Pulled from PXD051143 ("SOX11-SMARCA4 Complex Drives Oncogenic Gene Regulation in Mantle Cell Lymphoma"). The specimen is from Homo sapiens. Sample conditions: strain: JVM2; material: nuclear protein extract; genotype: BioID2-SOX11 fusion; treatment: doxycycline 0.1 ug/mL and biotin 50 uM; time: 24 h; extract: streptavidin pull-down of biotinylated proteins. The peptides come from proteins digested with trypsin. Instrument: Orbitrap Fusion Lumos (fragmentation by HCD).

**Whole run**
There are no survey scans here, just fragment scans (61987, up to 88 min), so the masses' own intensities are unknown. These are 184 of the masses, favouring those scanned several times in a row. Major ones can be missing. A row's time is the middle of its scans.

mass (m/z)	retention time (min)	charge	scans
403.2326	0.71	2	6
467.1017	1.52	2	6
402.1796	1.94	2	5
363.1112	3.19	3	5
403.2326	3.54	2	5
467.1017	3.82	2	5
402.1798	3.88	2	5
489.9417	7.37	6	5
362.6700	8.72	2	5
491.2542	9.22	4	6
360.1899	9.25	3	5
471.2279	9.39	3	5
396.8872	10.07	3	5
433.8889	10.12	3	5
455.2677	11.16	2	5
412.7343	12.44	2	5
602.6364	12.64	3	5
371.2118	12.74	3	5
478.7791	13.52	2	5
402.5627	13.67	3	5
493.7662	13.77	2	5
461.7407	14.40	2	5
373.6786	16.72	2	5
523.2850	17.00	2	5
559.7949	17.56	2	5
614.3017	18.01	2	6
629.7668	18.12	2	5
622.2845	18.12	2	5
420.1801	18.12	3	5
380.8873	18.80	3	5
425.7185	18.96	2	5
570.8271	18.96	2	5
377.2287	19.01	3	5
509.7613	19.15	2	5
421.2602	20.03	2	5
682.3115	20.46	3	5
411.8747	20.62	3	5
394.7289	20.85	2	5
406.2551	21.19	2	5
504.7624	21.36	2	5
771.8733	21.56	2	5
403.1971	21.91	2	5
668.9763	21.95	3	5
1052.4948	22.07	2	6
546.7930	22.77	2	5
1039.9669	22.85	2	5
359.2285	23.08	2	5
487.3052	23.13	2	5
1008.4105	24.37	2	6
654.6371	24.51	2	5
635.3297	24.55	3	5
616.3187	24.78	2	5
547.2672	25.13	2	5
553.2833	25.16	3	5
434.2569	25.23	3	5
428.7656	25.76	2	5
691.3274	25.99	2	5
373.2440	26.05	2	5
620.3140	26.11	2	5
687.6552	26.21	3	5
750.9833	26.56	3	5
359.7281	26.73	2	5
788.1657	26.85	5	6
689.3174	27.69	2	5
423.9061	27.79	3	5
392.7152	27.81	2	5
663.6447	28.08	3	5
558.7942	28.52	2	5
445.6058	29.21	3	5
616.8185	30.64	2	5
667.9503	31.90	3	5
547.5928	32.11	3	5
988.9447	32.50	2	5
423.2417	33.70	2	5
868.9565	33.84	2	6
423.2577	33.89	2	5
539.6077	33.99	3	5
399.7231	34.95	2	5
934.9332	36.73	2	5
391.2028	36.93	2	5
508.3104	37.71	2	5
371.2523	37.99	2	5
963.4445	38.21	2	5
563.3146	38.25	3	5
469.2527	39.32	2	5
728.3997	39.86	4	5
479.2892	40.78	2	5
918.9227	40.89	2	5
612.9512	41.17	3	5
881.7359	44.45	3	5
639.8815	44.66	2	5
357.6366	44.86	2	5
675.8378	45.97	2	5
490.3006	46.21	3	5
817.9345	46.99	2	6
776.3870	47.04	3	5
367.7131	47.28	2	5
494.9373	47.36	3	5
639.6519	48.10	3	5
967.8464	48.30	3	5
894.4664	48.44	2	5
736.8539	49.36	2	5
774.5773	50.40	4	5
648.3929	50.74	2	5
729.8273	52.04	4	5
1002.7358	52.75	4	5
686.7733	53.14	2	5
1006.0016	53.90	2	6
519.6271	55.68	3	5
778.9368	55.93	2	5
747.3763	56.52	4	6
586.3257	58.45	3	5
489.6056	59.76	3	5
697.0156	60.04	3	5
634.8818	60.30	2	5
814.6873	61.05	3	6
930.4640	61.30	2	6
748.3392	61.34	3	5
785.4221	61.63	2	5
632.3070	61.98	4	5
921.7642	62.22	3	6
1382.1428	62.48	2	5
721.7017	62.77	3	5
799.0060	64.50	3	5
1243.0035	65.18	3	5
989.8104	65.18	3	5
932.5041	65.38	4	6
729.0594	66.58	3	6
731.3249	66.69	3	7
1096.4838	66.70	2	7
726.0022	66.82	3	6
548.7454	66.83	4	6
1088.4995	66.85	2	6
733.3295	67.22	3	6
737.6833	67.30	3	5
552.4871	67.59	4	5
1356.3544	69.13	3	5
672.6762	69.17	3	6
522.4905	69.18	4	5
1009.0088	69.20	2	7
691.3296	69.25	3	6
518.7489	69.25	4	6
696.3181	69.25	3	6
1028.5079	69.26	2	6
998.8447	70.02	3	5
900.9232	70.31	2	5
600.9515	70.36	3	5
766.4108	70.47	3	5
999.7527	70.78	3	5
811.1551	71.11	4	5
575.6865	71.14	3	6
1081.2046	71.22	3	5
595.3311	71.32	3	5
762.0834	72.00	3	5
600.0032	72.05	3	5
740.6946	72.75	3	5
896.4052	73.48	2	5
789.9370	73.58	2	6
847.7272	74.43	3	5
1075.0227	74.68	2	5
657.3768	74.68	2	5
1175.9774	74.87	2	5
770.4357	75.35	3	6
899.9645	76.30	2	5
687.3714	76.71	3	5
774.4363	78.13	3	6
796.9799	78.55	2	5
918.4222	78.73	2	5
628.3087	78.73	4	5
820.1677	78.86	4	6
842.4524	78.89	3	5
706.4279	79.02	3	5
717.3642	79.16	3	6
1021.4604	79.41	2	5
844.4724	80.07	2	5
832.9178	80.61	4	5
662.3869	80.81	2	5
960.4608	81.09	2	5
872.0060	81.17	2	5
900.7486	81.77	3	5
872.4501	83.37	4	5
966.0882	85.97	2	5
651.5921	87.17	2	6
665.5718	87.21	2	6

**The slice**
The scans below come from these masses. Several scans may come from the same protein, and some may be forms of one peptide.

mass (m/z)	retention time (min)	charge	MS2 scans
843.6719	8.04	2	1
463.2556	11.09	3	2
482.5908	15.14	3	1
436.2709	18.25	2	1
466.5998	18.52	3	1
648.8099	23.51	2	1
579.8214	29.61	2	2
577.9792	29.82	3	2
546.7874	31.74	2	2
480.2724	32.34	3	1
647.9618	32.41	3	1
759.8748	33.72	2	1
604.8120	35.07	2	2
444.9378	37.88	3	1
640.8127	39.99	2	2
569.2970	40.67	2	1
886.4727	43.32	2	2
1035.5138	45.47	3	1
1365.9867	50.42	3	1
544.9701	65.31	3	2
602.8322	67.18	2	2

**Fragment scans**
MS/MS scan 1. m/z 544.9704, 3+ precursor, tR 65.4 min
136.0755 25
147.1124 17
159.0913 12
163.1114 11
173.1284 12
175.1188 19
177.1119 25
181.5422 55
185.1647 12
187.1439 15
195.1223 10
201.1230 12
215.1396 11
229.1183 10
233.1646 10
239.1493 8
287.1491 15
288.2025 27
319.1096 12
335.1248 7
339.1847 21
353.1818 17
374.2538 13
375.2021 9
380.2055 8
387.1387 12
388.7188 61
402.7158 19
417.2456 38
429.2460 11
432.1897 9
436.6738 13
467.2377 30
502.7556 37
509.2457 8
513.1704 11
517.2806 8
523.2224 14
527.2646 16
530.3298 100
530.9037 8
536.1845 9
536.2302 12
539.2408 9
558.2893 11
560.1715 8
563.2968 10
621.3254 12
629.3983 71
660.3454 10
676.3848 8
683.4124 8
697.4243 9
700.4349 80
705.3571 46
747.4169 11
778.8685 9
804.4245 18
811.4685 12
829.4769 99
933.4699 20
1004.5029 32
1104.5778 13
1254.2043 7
Ions assigned: 175.1188 [y1 +R], 288.2025 [y2 +L], 417.2456 [y3 +E], 530.3298 [y4 +L], 629.3983 [y5 +V], 700.4349 [y6 +A], 829.4769 [y7 +E], 429.2460 [b4], 558.2893 [b5 +E], 705.3571 [b6 +F], 353.1818 [b6 2+], 804.4245 [b7 +V], 402.7158 [b7 2+], 933.4699 [b8 +E], 467.2377 [b8 2+], 1004.5029 [b9 +A], 502.7556 [b9 2+], 683.4124 [y6-NH3], 811.4685 [y7-H2O], 201.1230 [internal VE-CO], 229.1183 [internal VE]
Match: K[+58.0055]GGKEFVEAVLELR, probability 50% or KGGK[+58.0055]EFVEAVLELR, probability 20%
From: Core histone macro-H2A.1 (MACROH2A1, O75367), if the peptide is right

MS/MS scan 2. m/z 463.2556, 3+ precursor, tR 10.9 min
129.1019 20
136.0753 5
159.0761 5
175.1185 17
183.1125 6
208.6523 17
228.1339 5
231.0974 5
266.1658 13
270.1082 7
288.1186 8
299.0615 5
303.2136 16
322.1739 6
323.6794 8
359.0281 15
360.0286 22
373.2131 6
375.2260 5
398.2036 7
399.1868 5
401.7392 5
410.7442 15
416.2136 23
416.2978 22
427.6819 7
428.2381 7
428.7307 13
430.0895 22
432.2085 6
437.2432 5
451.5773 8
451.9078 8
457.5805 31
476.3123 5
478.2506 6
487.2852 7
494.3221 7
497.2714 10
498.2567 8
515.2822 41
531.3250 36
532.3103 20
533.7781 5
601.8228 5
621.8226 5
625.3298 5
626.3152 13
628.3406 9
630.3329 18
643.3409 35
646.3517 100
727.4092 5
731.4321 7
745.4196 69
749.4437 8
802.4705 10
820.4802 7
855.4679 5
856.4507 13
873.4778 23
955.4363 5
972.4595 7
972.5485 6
Ions assigned: 175.1185 [y1 +R], 303.2136 [y2 +K], 416.2978 [y3 +I], 208.6523 [y3 2+], 531.3250 [y4 +D], 266.1658 [y4 2+], 646.3517 [y5 +D], 323.6794 [y5 2+], 745.4196 [y6 +V], 373.2131 [y6 2+], 873.4778 [y7 +Q], 437.2432 [y7 2+], 972.5485 [y8 +V], 601.8228 [y10 2+ +TE], 630.3329 [y11 2+ +G], 416.2136 [b4], 515.2822 [b5 +V], 643.3409 [b6 +Q], 322.1739 [b6 2+], 972.4595 [b9 +VDD], 628.3406 [y5-H2O], 727.4092 [y6-H2O], 855.4679 [y7-H2O], 856.4507 [y7-NH3], 428.2381 [y7-H2O 2+], 428.7307 [y7-NH3 2+], 621.8226 [y11-NH3 2+], 398.2036 [b4-H2O], 399.1868 [b4-NH3], 497.2714 [b5-H2O], 498.2567 [b5-NH3], 625.3298 [b6-H2O], 626.3152 [b6-NH3], 955.4363 [b9-NH3], 487.2852 [a5], 457.5805 [parent-NH3 3+], 159.0761 [internal GT], 228.1339 [internal VQ], 231.0974 [internal TE], 270.1082 [internal GTE-H2O], 288.1186 [internal GTE]
Match: KGTEVQVDDIKR, probability 99%
From: RuvB-like 2 (RUVBL2, Q9Y230)

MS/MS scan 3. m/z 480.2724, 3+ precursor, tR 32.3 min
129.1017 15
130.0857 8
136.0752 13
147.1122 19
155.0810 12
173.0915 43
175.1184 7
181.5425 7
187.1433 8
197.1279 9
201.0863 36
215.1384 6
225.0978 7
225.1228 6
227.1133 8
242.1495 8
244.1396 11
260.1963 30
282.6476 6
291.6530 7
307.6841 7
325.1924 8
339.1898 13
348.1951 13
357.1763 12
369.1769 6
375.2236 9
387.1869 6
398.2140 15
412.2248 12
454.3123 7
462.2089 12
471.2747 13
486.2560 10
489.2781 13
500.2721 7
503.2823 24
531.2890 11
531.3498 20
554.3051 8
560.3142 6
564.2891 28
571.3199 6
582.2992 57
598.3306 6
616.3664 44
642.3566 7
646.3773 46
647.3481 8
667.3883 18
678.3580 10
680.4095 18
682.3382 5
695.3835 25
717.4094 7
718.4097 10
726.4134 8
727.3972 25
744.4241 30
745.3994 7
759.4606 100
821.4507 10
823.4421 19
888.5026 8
Ions assigned: 147.1122 [y1 +K], 260.1963 [y2 +L], 375.2236 [y3 +D], 503.2823 [y4 +Q], 616.3664 [y5 +I], 744.4241 [y6 +Q], 244.1396 [b2 +SR], 398.2140 [b4 +PG], 582.2992 [b6 +PS], 291.6530 [b6 2+], 695.3835 [b7 +L], 348.1951 [b7 2+], 823.4421 [b8 +Q], 412.2248 [b8 2+], 129.1017 [y1-H2O], 130.0857 [y1-NH3], 486.2560 [y4-NH3], 726.4134 [y6-H2O], 727.3972 [y6-NH3], 667.3883 [y12-H2O 2+], 227.1133 [b2-NH3], 564.2891 [b6-H2O], 282.6476 [b6-H2O 2+], 678.3580 [b7-NH3], 339.1898 [b7-H2O 2+], 554.3051 [a6], 155.0810 [internal PG], 242.1495 [internal LQ], 357.1763 [internal IQD]
Match: SRPGPSLQIQDLK, probability 99%
From: Pre-mRNA cleavage complex 2 protein Pcf11 (PCF11, O94913)
Another precursor seems to contribute: AELDGTILK (2+), giving 201.0863 [b2], 531.3498 [y5], 646.3773 [y6], 759.4606 [y7], 888.5026 [y8]

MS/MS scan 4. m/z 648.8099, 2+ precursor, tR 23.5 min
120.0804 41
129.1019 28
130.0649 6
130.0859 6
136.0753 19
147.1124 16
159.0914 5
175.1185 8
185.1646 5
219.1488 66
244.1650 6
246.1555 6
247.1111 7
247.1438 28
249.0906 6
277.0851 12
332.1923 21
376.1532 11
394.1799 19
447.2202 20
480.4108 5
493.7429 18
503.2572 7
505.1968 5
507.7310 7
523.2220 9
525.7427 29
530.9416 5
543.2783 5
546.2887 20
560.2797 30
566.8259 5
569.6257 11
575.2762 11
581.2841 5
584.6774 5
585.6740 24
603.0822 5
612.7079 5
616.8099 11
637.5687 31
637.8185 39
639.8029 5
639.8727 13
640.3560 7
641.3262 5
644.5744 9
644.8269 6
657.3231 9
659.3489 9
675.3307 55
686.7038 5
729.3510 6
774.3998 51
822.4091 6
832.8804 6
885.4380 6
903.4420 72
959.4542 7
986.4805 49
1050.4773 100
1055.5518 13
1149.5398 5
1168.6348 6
Ions assigned: 147.1124 [y1 +K], 332.1923 [y3 +GQ], 447.2202 [y4 +D], 546.2887 [y5 +V], 675.3307 [y6 +E], 774.3998 [y7 +V], 903.4420 [y8 +E], 1050.4773 [y9 +M[+15.9949]], 525.7427 [y9 2+], 1149.5398 [y10 +V], 575.2762 [y10 2+], 247.1438 [b2 +FV], 394.1799 [b3 +M[+15.9949]], 523.2220 [b4 +E], 129.1019 [y1-H2O], 130.0859 [y1-NH3], 657.3231 [y6-H2O], 885.4380 [y8-H2O], 986.4805 [y9-CH4SO], 493.7429 [y9-CH4SO 2+], 543.2783 [y10-CH4SO 2+], 219.1488 [a2], 616.8099 [parent-CH4SO 2+], 639.8029 [parent-H2O 2+], 247.1111 [internal VM[+15.9949]], 249.0906 [internal M[+15.9949]E-CO], 277.0851 [internal M[+15.9949]E], 376.1532 [internal VM[+15.9949]E], 505.1968 [internal M[+15.9949]EVE], 120.0804 [F immonium]
Match: FVM[+15.9949]EVEVDGQK, probability 99%
From: Interleukin enhancer-binding factor 3 (ILF3, Q12906) (or a close relative)

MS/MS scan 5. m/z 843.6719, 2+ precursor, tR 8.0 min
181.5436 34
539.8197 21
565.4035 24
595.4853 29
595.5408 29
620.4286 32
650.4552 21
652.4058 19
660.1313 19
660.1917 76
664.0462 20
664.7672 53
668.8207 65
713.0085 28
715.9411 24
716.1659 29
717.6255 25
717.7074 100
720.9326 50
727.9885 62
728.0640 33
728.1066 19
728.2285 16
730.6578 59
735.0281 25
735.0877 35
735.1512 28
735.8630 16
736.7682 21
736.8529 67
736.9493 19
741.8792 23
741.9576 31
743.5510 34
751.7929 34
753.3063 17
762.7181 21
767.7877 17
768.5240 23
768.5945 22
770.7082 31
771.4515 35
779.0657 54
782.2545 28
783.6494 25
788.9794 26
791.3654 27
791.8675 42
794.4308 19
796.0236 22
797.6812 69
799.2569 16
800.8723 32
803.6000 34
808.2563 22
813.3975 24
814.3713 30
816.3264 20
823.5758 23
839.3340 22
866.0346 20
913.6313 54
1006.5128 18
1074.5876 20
Ions assigned: none
Match: no reliable match

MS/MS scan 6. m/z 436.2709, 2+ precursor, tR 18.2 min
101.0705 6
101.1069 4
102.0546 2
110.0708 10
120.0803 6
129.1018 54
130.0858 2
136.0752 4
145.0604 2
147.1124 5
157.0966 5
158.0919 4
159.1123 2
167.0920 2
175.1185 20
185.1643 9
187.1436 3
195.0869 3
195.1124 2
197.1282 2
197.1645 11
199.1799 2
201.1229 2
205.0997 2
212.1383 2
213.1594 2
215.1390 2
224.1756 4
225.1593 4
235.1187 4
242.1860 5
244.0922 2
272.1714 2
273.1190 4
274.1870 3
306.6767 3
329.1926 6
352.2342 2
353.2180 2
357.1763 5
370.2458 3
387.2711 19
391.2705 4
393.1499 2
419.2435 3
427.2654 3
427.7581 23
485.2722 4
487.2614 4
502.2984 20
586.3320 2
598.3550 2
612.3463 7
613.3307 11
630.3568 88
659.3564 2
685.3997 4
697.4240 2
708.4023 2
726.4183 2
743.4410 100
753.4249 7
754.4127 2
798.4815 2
Ions assigned: 175.1185 [y1 +R], 274.1870 [y2 +V], 387.2711 [y3 +L], 502.2984 [y4 +D], 630.3568 [y5 +Q], 743.4410 [y6 +L], 242.1860 [b2 +KL], 370.2458 [b3 +Q], 485.2722 [b4 +D], 598.3550 [b5 +L], 697.4240 [b6 +V], 158.0919 [y1-NH3], 612.3463 [y5-H2O], 613.3307 [y5-NH3], 306.6767 [y5-H2O 2+], 726.4183 [y6-NH3], 224.1756 [b2-H2O], 225.1593 [b2-NH3], 352.2342 [b3-H2O], 353.2180 [b3-NH3], 101.1069 [a1], 427.2654 [parent-H2O 2+], 427.7581 [parent-NH3 2+], 185.1643 [internal LV-CO], 213.1594 [internal LV], 244.0922 [internal QD], 357.1763 [internal LQD], 101.0705 [Q immonium]
Match: KLQDLVR, probability 98%
From: Transcription initiation factor TFIID subunit 12 (TAF12, Q16514) (or a close relative)

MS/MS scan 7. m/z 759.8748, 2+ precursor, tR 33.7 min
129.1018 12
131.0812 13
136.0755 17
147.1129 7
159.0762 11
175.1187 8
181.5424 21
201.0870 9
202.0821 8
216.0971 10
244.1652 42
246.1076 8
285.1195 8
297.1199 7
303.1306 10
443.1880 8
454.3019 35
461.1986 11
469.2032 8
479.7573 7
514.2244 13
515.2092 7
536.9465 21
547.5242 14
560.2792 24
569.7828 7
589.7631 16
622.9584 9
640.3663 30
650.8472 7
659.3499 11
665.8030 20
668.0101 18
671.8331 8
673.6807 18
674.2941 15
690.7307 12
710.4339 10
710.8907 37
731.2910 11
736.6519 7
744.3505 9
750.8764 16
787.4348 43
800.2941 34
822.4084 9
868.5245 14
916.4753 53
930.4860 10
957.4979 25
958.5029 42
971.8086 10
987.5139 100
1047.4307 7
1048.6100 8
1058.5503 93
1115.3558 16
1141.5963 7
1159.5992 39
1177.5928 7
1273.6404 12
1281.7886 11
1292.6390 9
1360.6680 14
Ions assigned: 147.1129 [y1 +K], 244.1652 [y2 +P], 454.3019 [y4 +PL], 640.3663 [y6 +GE], 787.4348 [y7 +F], 916.4753 [y8 +E], 987.5139 [y9 +A], 1058.5503 [y10 +A], 1159.5992 [y11 +T], 1273.6404 [y12 +N], 1360.6680 [y13 +S], 159.0762 [b2 +SA], 246.1076 [b3 +S], 461.1986 [b5 +NT], 129.1018 [y1-H2O], 1141.5963 [y11-H2O], 671.8331 [y13-H2O 2+], 443.1880 [b5-H2O], 514.2244 [b6-H2O], 515.2092 [b6-NH3], 1047.4307 [b11-H2O], 131.0812 [a2], 750.8764 [parent-H2O 2+], 201.0870 [internal AE], 202.0821 [internal SN], 216.0971 [internal NT], 285.1195 [internal SNT-H2O], 303.1306 [internal SNT]
Match: SASNTAAEFGEPLPK, probability 99%
From: Zinc finger protein 217 (ZNF217, O75362)

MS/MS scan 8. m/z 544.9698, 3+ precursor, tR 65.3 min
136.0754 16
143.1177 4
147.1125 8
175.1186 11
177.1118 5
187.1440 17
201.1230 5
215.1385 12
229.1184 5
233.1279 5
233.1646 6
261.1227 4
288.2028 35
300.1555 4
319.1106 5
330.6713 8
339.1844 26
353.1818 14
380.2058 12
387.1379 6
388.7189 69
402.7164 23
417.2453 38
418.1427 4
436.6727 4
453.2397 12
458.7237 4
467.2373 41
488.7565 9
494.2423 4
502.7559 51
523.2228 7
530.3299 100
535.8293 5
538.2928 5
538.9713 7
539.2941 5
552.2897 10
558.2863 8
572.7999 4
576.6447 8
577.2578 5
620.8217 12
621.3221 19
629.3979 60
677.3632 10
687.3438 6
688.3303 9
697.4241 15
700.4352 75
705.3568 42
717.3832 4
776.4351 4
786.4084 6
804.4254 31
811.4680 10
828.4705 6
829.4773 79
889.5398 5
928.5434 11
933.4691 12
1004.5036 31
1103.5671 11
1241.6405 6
Ions assigned: 175.1186 [y1 +R], 288.2028 [y2 +L], 417.2453 [y3 +E], 530.3299 [y4 +L], 629.3979 [y5 +V], 700.4352 [y6 +A], 829.4773 [y7 +E], 928.5434 [y8 +V], 558.2863 [b5], 705.3568 [b6 +F], 353.1818 [b6 2+], 804.4254 [b7 +V], 402.7164 [b7 2+], 933.4691 [b8 +E], 467.2373 [b8 2+], 1004.5036 [b9 +A], 502.7559 [b9 2+], 1103.5671 [b10 +V], 552.2897 [b10 2+], 811.4680 [y7-H2O], 687.3438 [b6-H2O], 688.3303 [b6-NH3], 786.4084 [b7-H2O], 458.7237 [b8-NH3 2+], 494.2423 [b9-NH3 2+], 677.3632 [a6], 776.4351 [a7], 538.9713 [parent-H2O 3+], 539.2941 [parent-NH3 3+], 201.1230 [internal VE-CO], 229.1184 [internal VE], 300.1555 [internal VEA]
Match: K[+58.0055]GGKEFVEAVLELR, probability 50% or KGGK[+58.0055]EFVEAVLELR, probability 20%
From: Core histone macro-H2A.1 (MACROH2A1, O75367), if the peptide is right

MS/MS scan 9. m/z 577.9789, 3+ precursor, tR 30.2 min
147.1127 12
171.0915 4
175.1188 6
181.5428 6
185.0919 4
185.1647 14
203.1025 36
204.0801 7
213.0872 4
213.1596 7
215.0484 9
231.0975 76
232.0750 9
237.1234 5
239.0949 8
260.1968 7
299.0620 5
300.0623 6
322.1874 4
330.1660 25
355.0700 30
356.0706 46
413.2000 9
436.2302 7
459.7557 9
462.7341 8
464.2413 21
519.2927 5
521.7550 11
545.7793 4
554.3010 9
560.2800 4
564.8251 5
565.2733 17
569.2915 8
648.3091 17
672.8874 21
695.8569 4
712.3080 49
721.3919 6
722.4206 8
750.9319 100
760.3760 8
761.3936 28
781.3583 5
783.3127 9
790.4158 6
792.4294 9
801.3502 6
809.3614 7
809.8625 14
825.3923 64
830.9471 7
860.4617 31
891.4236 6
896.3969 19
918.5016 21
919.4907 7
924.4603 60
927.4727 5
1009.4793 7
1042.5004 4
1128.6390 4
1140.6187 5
Ions assigned: 147.1127 [y1 +K], 260.1968 [y2 +I], 721.3919 [y6], 792.4294 [y7 +A], 672.8874 [y12 2+], 722.4206 [y13 2+ +V], 750.9319 [y14 2+ +G], 830.9471 [y15 2+ +C[+57.0215]], 554.3010 [y15 3+], 232.0750 [b2 +AC[+57.0215]], 204.0801 [a2]
Match: AC[+57.0215]GVSRPVIAC[+71.0371]SVTIK, probability 70%
From: NHP2-like protein 1 (SNU13, P55769), if the peptide is right

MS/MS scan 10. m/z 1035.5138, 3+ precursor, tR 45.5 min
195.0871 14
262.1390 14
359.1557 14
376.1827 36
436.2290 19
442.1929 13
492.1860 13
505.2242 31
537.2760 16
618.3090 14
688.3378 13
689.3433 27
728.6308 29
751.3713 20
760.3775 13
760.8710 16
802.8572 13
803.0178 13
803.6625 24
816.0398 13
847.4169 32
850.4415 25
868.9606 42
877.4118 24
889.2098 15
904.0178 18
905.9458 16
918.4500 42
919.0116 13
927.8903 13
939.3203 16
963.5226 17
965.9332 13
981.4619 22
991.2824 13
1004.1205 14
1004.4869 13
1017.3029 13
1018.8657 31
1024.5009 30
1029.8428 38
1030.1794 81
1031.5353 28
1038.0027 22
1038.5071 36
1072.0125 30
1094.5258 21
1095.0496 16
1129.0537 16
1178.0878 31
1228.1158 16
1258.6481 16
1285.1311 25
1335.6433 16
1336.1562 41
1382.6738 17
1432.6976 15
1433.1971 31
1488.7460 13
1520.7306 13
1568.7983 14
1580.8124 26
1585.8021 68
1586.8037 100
Ions assigned: 262.1390 [y2 +DK], 376.1827 [y3 +N], 505.2242 [y4 +E], 618.3090 [y5 +L], 689.3433 [y6 +A], 760.3775 [y7 +A], 847.4169 [y8 +S], 918.4500 [y9 +A], 1031.5353 [y10 +I], 1258.6481 [y12 +NI], 1488.7460 [y14 +TE], 1585.8021 [y15 +P], 436.2290 [b4], 537.2760 [b5 +T], 751.3713 [b7 +DV], 850.4415 [b8 +V], 963.5226 [b9 +I], 1382.6738 [b13], 359.1557 [y3-NH3], 1029.8428 [parent-NH3 3+], 442.1929 [internal PTEN], 1030.1794 [parent-NH3 3+ isotope], 1586.8037 [y15 isotope]
Match: LQGHTDVVISTAC[+57.0215]HPTENIIASAALENDK, probability 99%
From: WD repeat-containing protein 5 (WDR5, P61964)

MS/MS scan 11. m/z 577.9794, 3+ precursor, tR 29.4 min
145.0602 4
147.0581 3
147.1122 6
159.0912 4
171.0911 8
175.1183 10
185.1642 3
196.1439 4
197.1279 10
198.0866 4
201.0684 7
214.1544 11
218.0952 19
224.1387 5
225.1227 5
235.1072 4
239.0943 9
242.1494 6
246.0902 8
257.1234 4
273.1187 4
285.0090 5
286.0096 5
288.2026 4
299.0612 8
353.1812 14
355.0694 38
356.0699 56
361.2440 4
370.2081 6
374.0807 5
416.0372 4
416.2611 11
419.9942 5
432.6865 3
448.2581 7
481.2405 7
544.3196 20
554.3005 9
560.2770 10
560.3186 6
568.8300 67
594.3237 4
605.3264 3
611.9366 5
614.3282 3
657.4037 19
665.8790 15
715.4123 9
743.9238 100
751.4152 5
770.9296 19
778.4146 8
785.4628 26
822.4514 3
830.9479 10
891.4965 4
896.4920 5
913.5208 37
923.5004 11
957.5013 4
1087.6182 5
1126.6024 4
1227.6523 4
Ions assigned: 147.1122 [y1 +K], 361.2440 [y3 +TI], 778.4146 [y7], 891.4965 [y8 +I], 1087.6182 [y10 +PV], 665.8790 [y12 2+ +SR], 715.4123 [y13 2+ +V], 743.9238 [y14 2+ +G], 830.9479 [y15 2+ +C[+71.0371]], 554.3005 [y15 3+], 246.0902 [b2 +AC[+71.0371]], 218.0952 [a2]
Match: AC[+71.0371]GVSRPVIAC[+57.0215]SVTIK, probability 90%
From: NHP2-like protein 1 (SNU13, P55769)

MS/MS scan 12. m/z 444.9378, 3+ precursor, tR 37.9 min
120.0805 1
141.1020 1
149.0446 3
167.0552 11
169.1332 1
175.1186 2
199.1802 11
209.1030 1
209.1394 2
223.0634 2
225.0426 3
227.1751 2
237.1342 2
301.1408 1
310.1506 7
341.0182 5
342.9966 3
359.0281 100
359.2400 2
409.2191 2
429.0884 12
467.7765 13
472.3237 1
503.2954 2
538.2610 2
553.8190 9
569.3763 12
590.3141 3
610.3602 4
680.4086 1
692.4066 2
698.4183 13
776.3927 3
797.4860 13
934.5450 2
Ions assigned: 175.1186 [y1 +R], 359.2400 [y3 +LA], 472.3237 [y4 +L], 569.3763 [y5 +P], 698.4183 [y6 +E], 797.4860 [y7 +V], 934.5450 [y8 +H], 467.7765 [y8 2+], 503.2954 [y9 2+ +A], 553.8190 [y10 2+ +T], 610.3602 [y11 2+ +I], 227.1751 [b2 +LI], 680.4086 [y6-H2O], 199.1802 [a2], 310.1506 [internal TAH], 409.2191 [internal TAHV]
Match: LITAHVEPLLAR, probability 99%
From: Interferon regulatory factor 4 (IRF4, Q15306)

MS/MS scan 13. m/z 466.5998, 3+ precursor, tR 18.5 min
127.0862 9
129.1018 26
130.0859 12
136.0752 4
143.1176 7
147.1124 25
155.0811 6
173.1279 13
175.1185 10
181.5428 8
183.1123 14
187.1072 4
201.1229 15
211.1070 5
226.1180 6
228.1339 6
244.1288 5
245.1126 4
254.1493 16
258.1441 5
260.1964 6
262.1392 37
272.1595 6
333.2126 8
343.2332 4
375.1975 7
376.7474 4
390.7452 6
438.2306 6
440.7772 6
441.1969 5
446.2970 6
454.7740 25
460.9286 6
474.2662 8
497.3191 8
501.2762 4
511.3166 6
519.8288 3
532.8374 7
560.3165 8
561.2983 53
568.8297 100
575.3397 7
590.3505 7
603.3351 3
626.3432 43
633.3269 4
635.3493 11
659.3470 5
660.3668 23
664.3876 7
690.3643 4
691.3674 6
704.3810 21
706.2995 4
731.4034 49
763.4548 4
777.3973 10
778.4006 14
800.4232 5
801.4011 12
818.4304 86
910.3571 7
Ions assigned: 147.1124 [y1 +K], 262.1392 [y2 +D], 390.7452 [b7 2+], 454.7740 [b8 2+ +Q], 568.8297 [b10 2+ +LD], 626.3432 [b11 2+ +D], 129.1018 [y1-H2O], 130.0859 [y1-NH3], 244.1288 [y2-H2O], 245.1126 [y2-NH3], 664.3876 [b6-NH3], 763.4548 [b7-NH3], 560.3165 [b10-NH3 2+], 460.9286 [parent-NH3 3+], 254.1493 [internal TLG-H2O], 272.1595 [internal TLG]
Match: RRPTLGVQLDDK, probability 90%
From: THO complex subunit 5 (THOC5, Q13769)
Another precursor seems to contribute: INEEISVK (2+), giving 228.1339 [b2], 333.2126 [y3], 446.2970 [y4], 575.3397 [y5], 704.3810 [y6]

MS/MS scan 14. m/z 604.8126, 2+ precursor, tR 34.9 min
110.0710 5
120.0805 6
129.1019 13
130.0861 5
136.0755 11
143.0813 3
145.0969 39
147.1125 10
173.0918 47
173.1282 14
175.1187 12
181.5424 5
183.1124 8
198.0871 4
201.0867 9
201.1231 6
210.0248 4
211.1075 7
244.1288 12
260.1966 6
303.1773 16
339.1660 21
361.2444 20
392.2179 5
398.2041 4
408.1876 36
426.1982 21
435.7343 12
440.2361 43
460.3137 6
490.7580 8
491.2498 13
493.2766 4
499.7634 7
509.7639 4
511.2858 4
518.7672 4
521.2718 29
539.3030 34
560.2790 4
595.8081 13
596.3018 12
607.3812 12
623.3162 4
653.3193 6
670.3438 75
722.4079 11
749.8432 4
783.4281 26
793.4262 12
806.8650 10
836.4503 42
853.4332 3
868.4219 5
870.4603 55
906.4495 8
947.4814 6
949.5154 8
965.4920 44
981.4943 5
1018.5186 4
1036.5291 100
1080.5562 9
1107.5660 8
Ions assigned: 175.1187 [y1 +R], 303.1773 [y2 +Q], 440.2361 [y3 +H], 539.3030 [y4 +V], 670.3438 [y5 +M], 783.4281 [y6 +L], 392.2179 [y6 2+], 870.4603 [y7 +S], 435.7343 [y7 2+], 981.4943 [y8 +Q[-17.0265]], 491.2498 [y8 2+], 1080.5562 [y9 +V], 339.1660 [b3 +QVQ[-17.0265]], 426.1982 [b4 +S], 906.4495 [b8], 653.3193 [y5-NH3], 853.4332 [y7-NH3], 211.1075 [b2-NH3], 408.1876 [b4-H2O], 521.2718 [b5-H2O], 398.2041 [a4], 595.8081 [parent-H2O 2+], 596.3018 [parent-NH3 2+], 173.1282 [internal SL-CO], 183.1124 [internal SL-H2O], 201.1231 [internal SL], 110.0710 [H immonium]
Match: QVQ[-17.0265]SLMVHQR, probability 50% or Q[-17.0265]VQSLMVHQR, probability 25%
From: SWI/SNF-related matrix-associated actin-dependent regulator of chromatin subfamily E member 1 (SMARCE1, Q969G3), if the peptide is right

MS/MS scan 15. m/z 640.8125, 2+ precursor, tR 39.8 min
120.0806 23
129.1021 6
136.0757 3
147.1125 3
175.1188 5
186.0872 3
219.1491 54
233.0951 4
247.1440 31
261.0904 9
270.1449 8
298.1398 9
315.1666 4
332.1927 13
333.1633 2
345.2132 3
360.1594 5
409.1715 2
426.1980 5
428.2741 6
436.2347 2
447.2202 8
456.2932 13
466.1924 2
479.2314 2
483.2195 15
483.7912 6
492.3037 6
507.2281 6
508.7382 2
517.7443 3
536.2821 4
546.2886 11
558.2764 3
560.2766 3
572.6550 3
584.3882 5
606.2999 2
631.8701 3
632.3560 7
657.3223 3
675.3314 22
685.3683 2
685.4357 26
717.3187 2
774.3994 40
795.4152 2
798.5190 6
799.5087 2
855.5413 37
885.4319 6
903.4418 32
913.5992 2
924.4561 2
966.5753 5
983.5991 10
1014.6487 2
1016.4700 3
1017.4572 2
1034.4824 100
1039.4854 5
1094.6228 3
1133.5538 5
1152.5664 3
Compared with scan 4, the neutral mass is about 15.99 Da lighter. The peaks in common include that scan's b2, y1, y3, y4, y5, y6, y7 and y8. Moved by the same mass, divided by the ion's charge: that scan's b4 to 507.2281, y9 to 1034.4824, y9 2+ to 517.7443, y10 to 1133.5538.
Ions assigned: 147.1125 [y1 +K], 332.1927 [y3 +GQ], 447.2202 [y4 +D], 546.2886 [y5 +V], 675.3314 [y6 +E], 774.3994 [y7 +V], 903.4418 [y8 +E], 1034.4824 [y9 +M], 517.7443 [y9 2+], 1133.5538 [y10 +V], 247.1440 [b2 +FV], 507.2281 [b4 +ME], 606.2999 [b5 +V], 129.1021 [y1-H2O], 315.1666 [y3-NH3], 657.3223 [y6-H2O], 885.4319 [y8-H2O], 1016.4700 [y9-H2O], 1017.4572 [y9-NH3], 508.7382 [y9-H2O 2+], 558.2764 [y10-H2O 2+], 219.1491 [a2], 479.2314 [a4], 186.0872 [internal GQ], 233.0951 [internal ME-CO], 261.0904 [internal ME], 360.1594 [internal VME], 120.0806 [F immonium]
Match: FVMEVEVDGQK, probability 99%
From: Interleukin enhancer-binding factor 3 (ILF3, Q12906) (or a close relative)
Another precursor seems to contribute: KLDELYGTWR (2+), giving 175.1188 [y1], 795.4152 [y6], 924.4561 [y7], 1039.4854 [y8], 1152.5664 [y9]

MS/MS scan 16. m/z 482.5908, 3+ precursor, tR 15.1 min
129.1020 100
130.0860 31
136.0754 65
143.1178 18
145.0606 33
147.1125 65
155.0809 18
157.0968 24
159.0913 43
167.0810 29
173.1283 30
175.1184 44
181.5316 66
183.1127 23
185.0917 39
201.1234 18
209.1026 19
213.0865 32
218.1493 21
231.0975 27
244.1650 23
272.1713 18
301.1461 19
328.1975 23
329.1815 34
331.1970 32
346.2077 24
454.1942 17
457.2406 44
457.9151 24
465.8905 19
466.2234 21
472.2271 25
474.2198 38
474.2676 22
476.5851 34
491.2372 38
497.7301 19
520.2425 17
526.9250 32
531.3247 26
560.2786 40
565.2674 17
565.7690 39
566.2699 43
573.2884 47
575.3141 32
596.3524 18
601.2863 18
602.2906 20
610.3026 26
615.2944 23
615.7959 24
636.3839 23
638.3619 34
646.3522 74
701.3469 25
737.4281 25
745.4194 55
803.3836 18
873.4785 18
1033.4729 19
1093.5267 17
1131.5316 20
Ions assigned: 175.1184 [y1 +R], 531.3247 [y4 +DIK], 646.3522 [y5 +D], 745.4194 [y6 +V], 873.4785 [y7 +Q], 474.2198 [b4], 573.2884 [b5 +V], 701.3469 [b6 +Q], 476.5851 [parent-H2O 3+]
Match: K[+58.0055]GTEVQVDDIKR, probability 30%
From: RuvB-like 2 (RUVBL2, Q9Y230), if the peptide is right

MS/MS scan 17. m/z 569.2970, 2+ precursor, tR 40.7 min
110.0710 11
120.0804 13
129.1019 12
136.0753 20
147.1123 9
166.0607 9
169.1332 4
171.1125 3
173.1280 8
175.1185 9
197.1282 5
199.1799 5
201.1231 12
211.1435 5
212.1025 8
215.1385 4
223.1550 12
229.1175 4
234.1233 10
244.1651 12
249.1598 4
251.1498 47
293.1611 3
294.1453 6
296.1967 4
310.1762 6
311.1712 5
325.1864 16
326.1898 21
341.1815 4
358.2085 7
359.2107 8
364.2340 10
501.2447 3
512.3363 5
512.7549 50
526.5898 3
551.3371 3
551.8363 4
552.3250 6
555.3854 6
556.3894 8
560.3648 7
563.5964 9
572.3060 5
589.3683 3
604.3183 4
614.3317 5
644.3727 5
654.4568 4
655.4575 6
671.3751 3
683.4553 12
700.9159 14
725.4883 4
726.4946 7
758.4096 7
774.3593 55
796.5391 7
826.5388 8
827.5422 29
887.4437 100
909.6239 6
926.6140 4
Ions assigned: 175.1185 [y1 +R], 501.2447 [y3 +YY], 614.3317 [y4 +L], 774.3593 [y5 +C[+57.0215]], 887.4437 [y6 +I], 512.7549 [y7 2+ +H], 251.1498 [b2 +LH], 364.2340 [b3 +I], 310.1762 [b5-H2O 2+], 223.1550 [a2], 110.0710 [H immonium], 136.0753 [Y immonium]
Match: LHIC[+57.0215]LYYR, probability 99%
From: Interferon regulatory factor 4 (IRF4, Q15306)

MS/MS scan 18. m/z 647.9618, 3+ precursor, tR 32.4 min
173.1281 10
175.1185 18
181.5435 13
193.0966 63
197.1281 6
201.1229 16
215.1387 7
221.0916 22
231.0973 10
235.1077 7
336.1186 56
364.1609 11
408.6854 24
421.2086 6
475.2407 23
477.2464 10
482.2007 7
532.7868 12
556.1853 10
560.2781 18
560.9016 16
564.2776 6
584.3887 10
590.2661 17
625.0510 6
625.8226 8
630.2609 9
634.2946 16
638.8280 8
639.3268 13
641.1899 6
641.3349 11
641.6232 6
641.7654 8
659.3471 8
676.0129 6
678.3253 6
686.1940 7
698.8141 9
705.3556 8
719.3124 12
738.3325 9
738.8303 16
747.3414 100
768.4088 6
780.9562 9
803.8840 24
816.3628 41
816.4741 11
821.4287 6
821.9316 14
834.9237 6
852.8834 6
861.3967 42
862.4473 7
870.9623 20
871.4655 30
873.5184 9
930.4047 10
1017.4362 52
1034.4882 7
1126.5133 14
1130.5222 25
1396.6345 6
Ions assigned: 175.1185 [y1 +R], 475.2407 [y3 +YH], 590.2661 [y4 +D], 719.3124 [y5 +E], 816.3628 [y6 +P], 408.6854 [y6 2+], 930.4047 [y7 +N], 1017.4362 [y8 +S], 1130.5222 [y9 +I], 634.2946 [y10 2+ +H], 1396.6345 [y11 +E], 698.8141 [y11 2+], 747.3414 [y12 2+ +P], 803.8840 [y13 2+ +L], 861.3967 [y14 2+ +D], 221.0916 [b2 +GY], 336.1186 [b3 +D], 1126.5133 [b10], 738.3325 [y12-H2O 2+], 738.8303 [y12-NH3 2+], 852.8834 [y14-NH3 2+], 193.0966 [a2], 173.1281 [internal IS-CO], 201.1229 [internal IS], 364.1609 [internal PEH], 477.2464 [internal LPEH], 564.2776 [internal PEHIS]
Match: GYDLPEHISNPEDYHR, probability 99%
From: Interferon regulatory factor 4 (IRF4, Q15306)

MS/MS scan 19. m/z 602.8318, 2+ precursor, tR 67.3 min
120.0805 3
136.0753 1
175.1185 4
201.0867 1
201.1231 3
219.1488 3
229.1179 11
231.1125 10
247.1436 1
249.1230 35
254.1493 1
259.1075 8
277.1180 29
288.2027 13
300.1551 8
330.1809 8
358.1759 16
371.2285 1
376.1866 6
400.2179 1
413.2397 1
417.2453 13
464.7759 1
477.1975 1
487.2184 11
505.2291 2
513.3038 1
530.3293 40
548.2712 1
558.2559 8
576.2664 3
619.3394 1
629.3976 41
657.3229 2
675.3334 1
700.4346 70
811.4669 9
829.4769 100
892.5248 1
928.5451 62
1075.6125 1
Ions assigned: 175.1185 [y1 +R], 288.2027 [y2 +L], 417.2453 [y3 +E], 530.3293 [y4 +L], 629.3976 [y5 +V], 700.4346 [y6 +A], 829.4769 [y7 +E], 928.5451 [y8 +V], 464.7759 [y8 2+], 1075.6125 [y9 +F], 277.1180 [b2 +EF], 376.1866 [b3 +V], 505.2291 [b4 +E], 576.2664 [b5 +A], 675.3334 [b6 +V], 400.2179 [y3-NH3], 513.3038 [y4-NH3], 811.4669 [y7-H2O], 259.1075 [b2-H2O], 358.1759 [b3-H2O], 487.2184 [b4-H2O], 558.2559 [b5-H2O], 657.3229 [b6-H2O], 249.1230 [a2], 548.2712 [a5], 201.0867 [internal EA], 201.1231 [internal VE-CO], 219.1488 [internal FV-CO], 229.1179 [internal VE], 247.1436 [internal FV], 300.1551 [internal VEA], 413.2397 [internal EAVL], 120.0805 [F immonium]
Match: EFVEAVLELR, probability 99%
From: Core histone macro-H2A.1 (MACROH2A1, O75367)

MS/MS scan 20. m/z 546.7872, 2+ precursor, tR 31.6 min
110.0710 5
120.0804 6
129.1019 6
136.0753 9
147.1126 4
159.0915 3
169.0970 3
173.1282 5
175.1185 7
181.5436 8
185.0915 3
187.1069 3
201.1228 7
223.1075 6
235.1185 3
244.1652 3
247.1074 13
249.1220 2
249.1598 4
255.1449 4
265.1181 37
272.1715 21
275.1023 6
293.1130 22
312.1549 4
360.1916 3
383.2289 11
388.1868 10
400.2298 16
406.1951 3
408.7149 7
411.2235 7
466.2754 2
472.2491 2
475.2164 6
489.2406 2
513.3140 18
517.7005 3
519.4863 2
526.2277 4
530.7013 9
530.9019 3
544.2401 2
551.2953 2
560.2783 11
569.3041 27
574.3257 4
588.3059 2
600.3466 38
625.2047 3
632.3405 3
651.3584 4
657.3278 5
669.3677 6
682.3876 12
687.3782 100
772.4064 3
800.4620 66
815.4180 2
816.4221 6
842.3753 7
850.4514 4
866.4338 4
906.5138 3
Ions assigned: 175.1185 [y1 +R], 272.1715 [y2 +P], 400.2298 [y3 +Q], 513.3140 [y4 +L], 600.3466 [y5 +S], 687.3782 [y6 +S], 800.4620 [y7 +L], 293.1130 [b2 +EY], 406.1951 [b3 +L], 255.1449 [y2-NH3], 669.3677 [y6-H2O], 275.1023 [b2-H2O], 388.1868 [b3-H2O], 475.2164 [b4-H2O], 265.1181 [a2], 173.1282 [internal LS-CO], 201.1228 [internal LS], 136.0753 [Y immonium]
Match: EYLSSLQPR, probability 99%
From: THO complex subunit 5 (THOC5, Q13769)

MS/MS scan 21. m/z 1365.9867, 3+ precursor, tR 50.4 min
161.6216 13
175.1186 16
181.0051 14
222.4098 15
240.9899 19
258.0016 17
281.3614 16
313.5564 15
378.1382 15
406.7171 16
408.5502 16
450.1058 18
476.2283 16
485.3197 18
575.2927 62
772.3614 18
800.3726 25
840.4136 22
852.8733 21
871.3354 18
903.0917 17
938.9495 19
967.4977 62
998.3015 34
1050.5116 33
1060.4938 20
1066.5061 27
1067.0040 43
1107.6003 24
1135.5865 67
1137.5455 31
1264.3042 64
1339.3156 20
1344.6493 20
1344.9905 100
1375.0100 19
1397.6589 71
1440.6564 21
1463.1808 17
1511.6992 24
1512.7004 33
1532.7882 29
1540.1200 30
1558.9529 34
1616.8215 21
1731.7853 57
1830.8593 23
Ions assigned: 175.1186 [y1 +R], 800.3726 [y6], 1050.5116 [y8 +HL], 1137.5455 [y9 +S], 1397.6589 [y11 +PY], 1511.6992 [y12 +N], 1731.7853 [y14 +GY], 1830.8593 [y15 +V], 1066.5061 [y18 2+ +PGF], 575.2927 [b5], 967.4977 [b9], 1135.5865 [b11 +PA], 1532.7882 [b15], 840.4136 [b16 2+ +M[+15.9949]], 1107.6003 [a11], 1344.6493 [parent-CH4SO 3+], 1067.0040 [y18 2+ isotope], 1512.7004 [y12 isotope]
Match: RPSYAPPPTPAPATQM[+15.9949]PSTPGFVGYNPYSHLAYNNYR, probability 90%
From: SWI/SNF-related matrix-associated actin-dependent regulator of chromatin subfamily E member 1 (SMARCE1, Q969G3)

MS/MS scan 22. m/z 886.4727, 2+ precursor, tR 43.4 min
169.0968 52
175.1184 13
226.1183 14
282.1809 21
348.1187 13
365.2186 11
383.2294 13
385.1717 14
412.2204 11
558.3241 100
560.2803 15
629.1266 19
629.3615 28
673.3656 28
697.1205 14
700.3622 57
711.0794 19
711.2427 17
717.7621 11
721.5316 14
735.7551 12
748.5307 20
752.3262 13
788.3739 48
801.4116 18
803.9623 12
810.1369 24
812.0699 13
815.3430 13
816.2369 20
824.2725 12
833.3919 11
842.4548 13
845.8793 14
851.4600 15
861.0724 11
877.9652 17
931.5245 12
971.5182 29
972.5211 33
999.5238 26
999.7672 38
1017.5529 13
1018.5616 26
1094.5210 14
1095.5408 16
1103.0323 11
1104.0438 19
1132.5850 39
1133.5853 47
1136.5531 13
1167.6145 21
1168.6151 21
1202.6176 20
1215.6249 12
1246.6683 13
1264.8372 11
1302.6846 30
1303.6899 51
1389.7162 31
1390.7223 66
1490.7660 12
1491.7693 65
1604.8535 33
Ions assigned: 558.3241 [y5], 629.3615 [y6 +A], 1017.5529 [y10], 1132.5850 [y11 +D], 1302.6846 [y13 +GI], 1389.7162 [y14 +S], 1490.7660 [y15 +T], 169.0968 [b2 +AP], 282.1809 [b3 +L], 383.2294 [b4 +T], 365.2186 [b4-H2O], 877.9652 [parent-NH3 2+], 412.2204 [internal PSNL], 1133.5853 [y11 isotope]
Match: APLTSGIDSSTLAPSNLK, probability 90%
From: Zinc finger protein 217 (ZNF217, O75362)

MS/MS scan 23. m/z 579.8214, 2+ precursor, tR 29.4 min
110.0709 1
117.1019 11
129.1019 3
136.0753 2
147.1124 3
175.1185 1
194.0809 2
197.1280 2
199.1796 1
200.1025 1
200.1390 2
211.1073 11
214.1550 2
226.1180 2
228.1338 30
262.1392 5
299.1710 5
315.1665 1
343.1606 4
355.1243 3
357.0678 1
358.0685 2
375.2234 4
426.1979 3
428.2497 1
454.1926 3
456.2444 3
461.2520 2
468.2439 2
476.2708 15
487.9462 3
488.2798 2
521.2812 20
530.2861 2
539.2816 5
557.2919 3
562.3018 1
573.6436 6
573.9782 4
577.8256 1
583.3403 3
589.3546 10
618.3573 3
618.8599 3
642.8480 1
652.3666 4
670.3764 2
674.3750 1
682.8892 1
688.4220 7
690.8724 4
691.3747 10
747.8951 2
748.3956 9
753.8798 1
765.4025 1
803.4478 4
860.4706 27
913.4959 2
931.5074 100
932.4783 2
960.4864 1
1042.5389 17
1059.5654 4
Ions assigned: 147.1124 [y1 +K], 262.1392 [y2 +D], 375.2234 [y3 +I], 476.2708 [y4 +T], 589.3546 [y5 +I], 688.4220 [y6 +V], 803.4478 [y7 +D], 860.4706 [y8 +G], 931.5074 [y9 +A], 1059.5654 [y10 +Q], 530.2861 [y10 2+], 228.1338 [b2 +VQ], 299.1710 [b3 +A], 129.1019 [y1-H2O], 913.4959 [y9-H2O], 1042.5389 [y10-NH3], 521.2812 [y10-H2O 2+], 211.1073 [b2-NH3], 454.1926 [b5-NH3], 200.1390 [a2], 200.1025 [internal QA], 343.1606 [internal AGDV]
Match: VQAGDVITIDK, probability 99%
From: RuvB-like 2 (RUVBL2, Q9Y230)

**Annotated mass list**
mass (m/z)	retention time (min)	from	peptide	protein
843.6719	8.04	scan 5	unknown	-
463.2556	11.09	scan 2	KGTEVQVDDIKR	RUVBL2
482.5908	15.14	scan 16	K[+58.0055]GTEVQVDDIKR (only a guess)	RUVBL2, if the peptide is right
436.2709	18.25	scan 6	KLQDLVR	TAF12 (or a close relative)
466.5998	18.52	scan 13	RRPTLGVQLDDK	THOC5
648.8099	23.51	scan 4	FVM[+15.9949]EVEVDGQK	ILF3 (or a close relative)
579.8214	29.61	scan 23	VQAGDVITIDK	RUVBL2
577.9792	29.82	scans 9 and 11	AC[+71.0371]GVSRPVIAC[+57.0215]SVTIK	SNU13
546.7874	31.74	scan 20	EYLSSLQPR	THOC5
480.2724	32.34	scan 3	SRPGPSLQIQDLK	PCF11
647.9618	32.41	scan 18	GYDLPEHISNPEDYHR	IRF4
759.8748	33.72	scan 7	SASNTAAEFGEPLPK	ZNF217
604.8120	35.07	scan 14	QVQ[-17.0265]SLMVHQR (only a guess)	SMARCE1, if the peptide is right
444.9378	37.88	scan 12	LITAHVEPLLAR	IRF4
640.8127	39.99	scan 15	FVMEVEVDGQK	ILF3 (or a close relative)
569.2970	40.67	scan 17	LHIC[+57.0215]LYYR	IRF4
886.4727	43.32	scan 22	APLTSGIDSSTLAPSNLK	ZNF217
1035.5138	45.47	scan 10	LQGHTDVVISTAC[+57.0215]HPTENIIASAALENDK	WDR5
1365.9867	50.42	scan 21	RPSYAPPPTPAPATQM[+15.9949]PSTPGFVGYNPYSHLAYNNYR	SMARCE1
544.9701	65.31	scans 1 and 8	K[+58.0055]GGKEFVEAVLELR (uncertain)	MACROH2A1, if the peptide is right
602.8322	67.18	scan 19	EFVEAVLELR	MACROH2A1

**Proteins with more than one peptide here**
- Scans 2 and 23: 2 peptides of RuvB-like 2 (RUVBL2, Q9Y230). These scans cover residues 187-197 and 417-428 of its 463 residues. Scan 16 may belong here too.
- Scans 7 and 22: 2 peptides of Zinc finger protein 217 (ZNF217, O75362). These scans cover residues 802-819 and 904-918 of its 1048 residues.
- Scans 12, 17 and 18: 3 peptides of Interferon regulatory factor 4 (IRF4, Q15306). These scans cover residues 252-259, 400-411 and 427-442 of its 451 residues.
- Scans 13 and 20: 2 peptides of THO complex subunit 5 (THOC5, Q13769). These scans cover residues 224-232 and 325-336 of its 683 residues.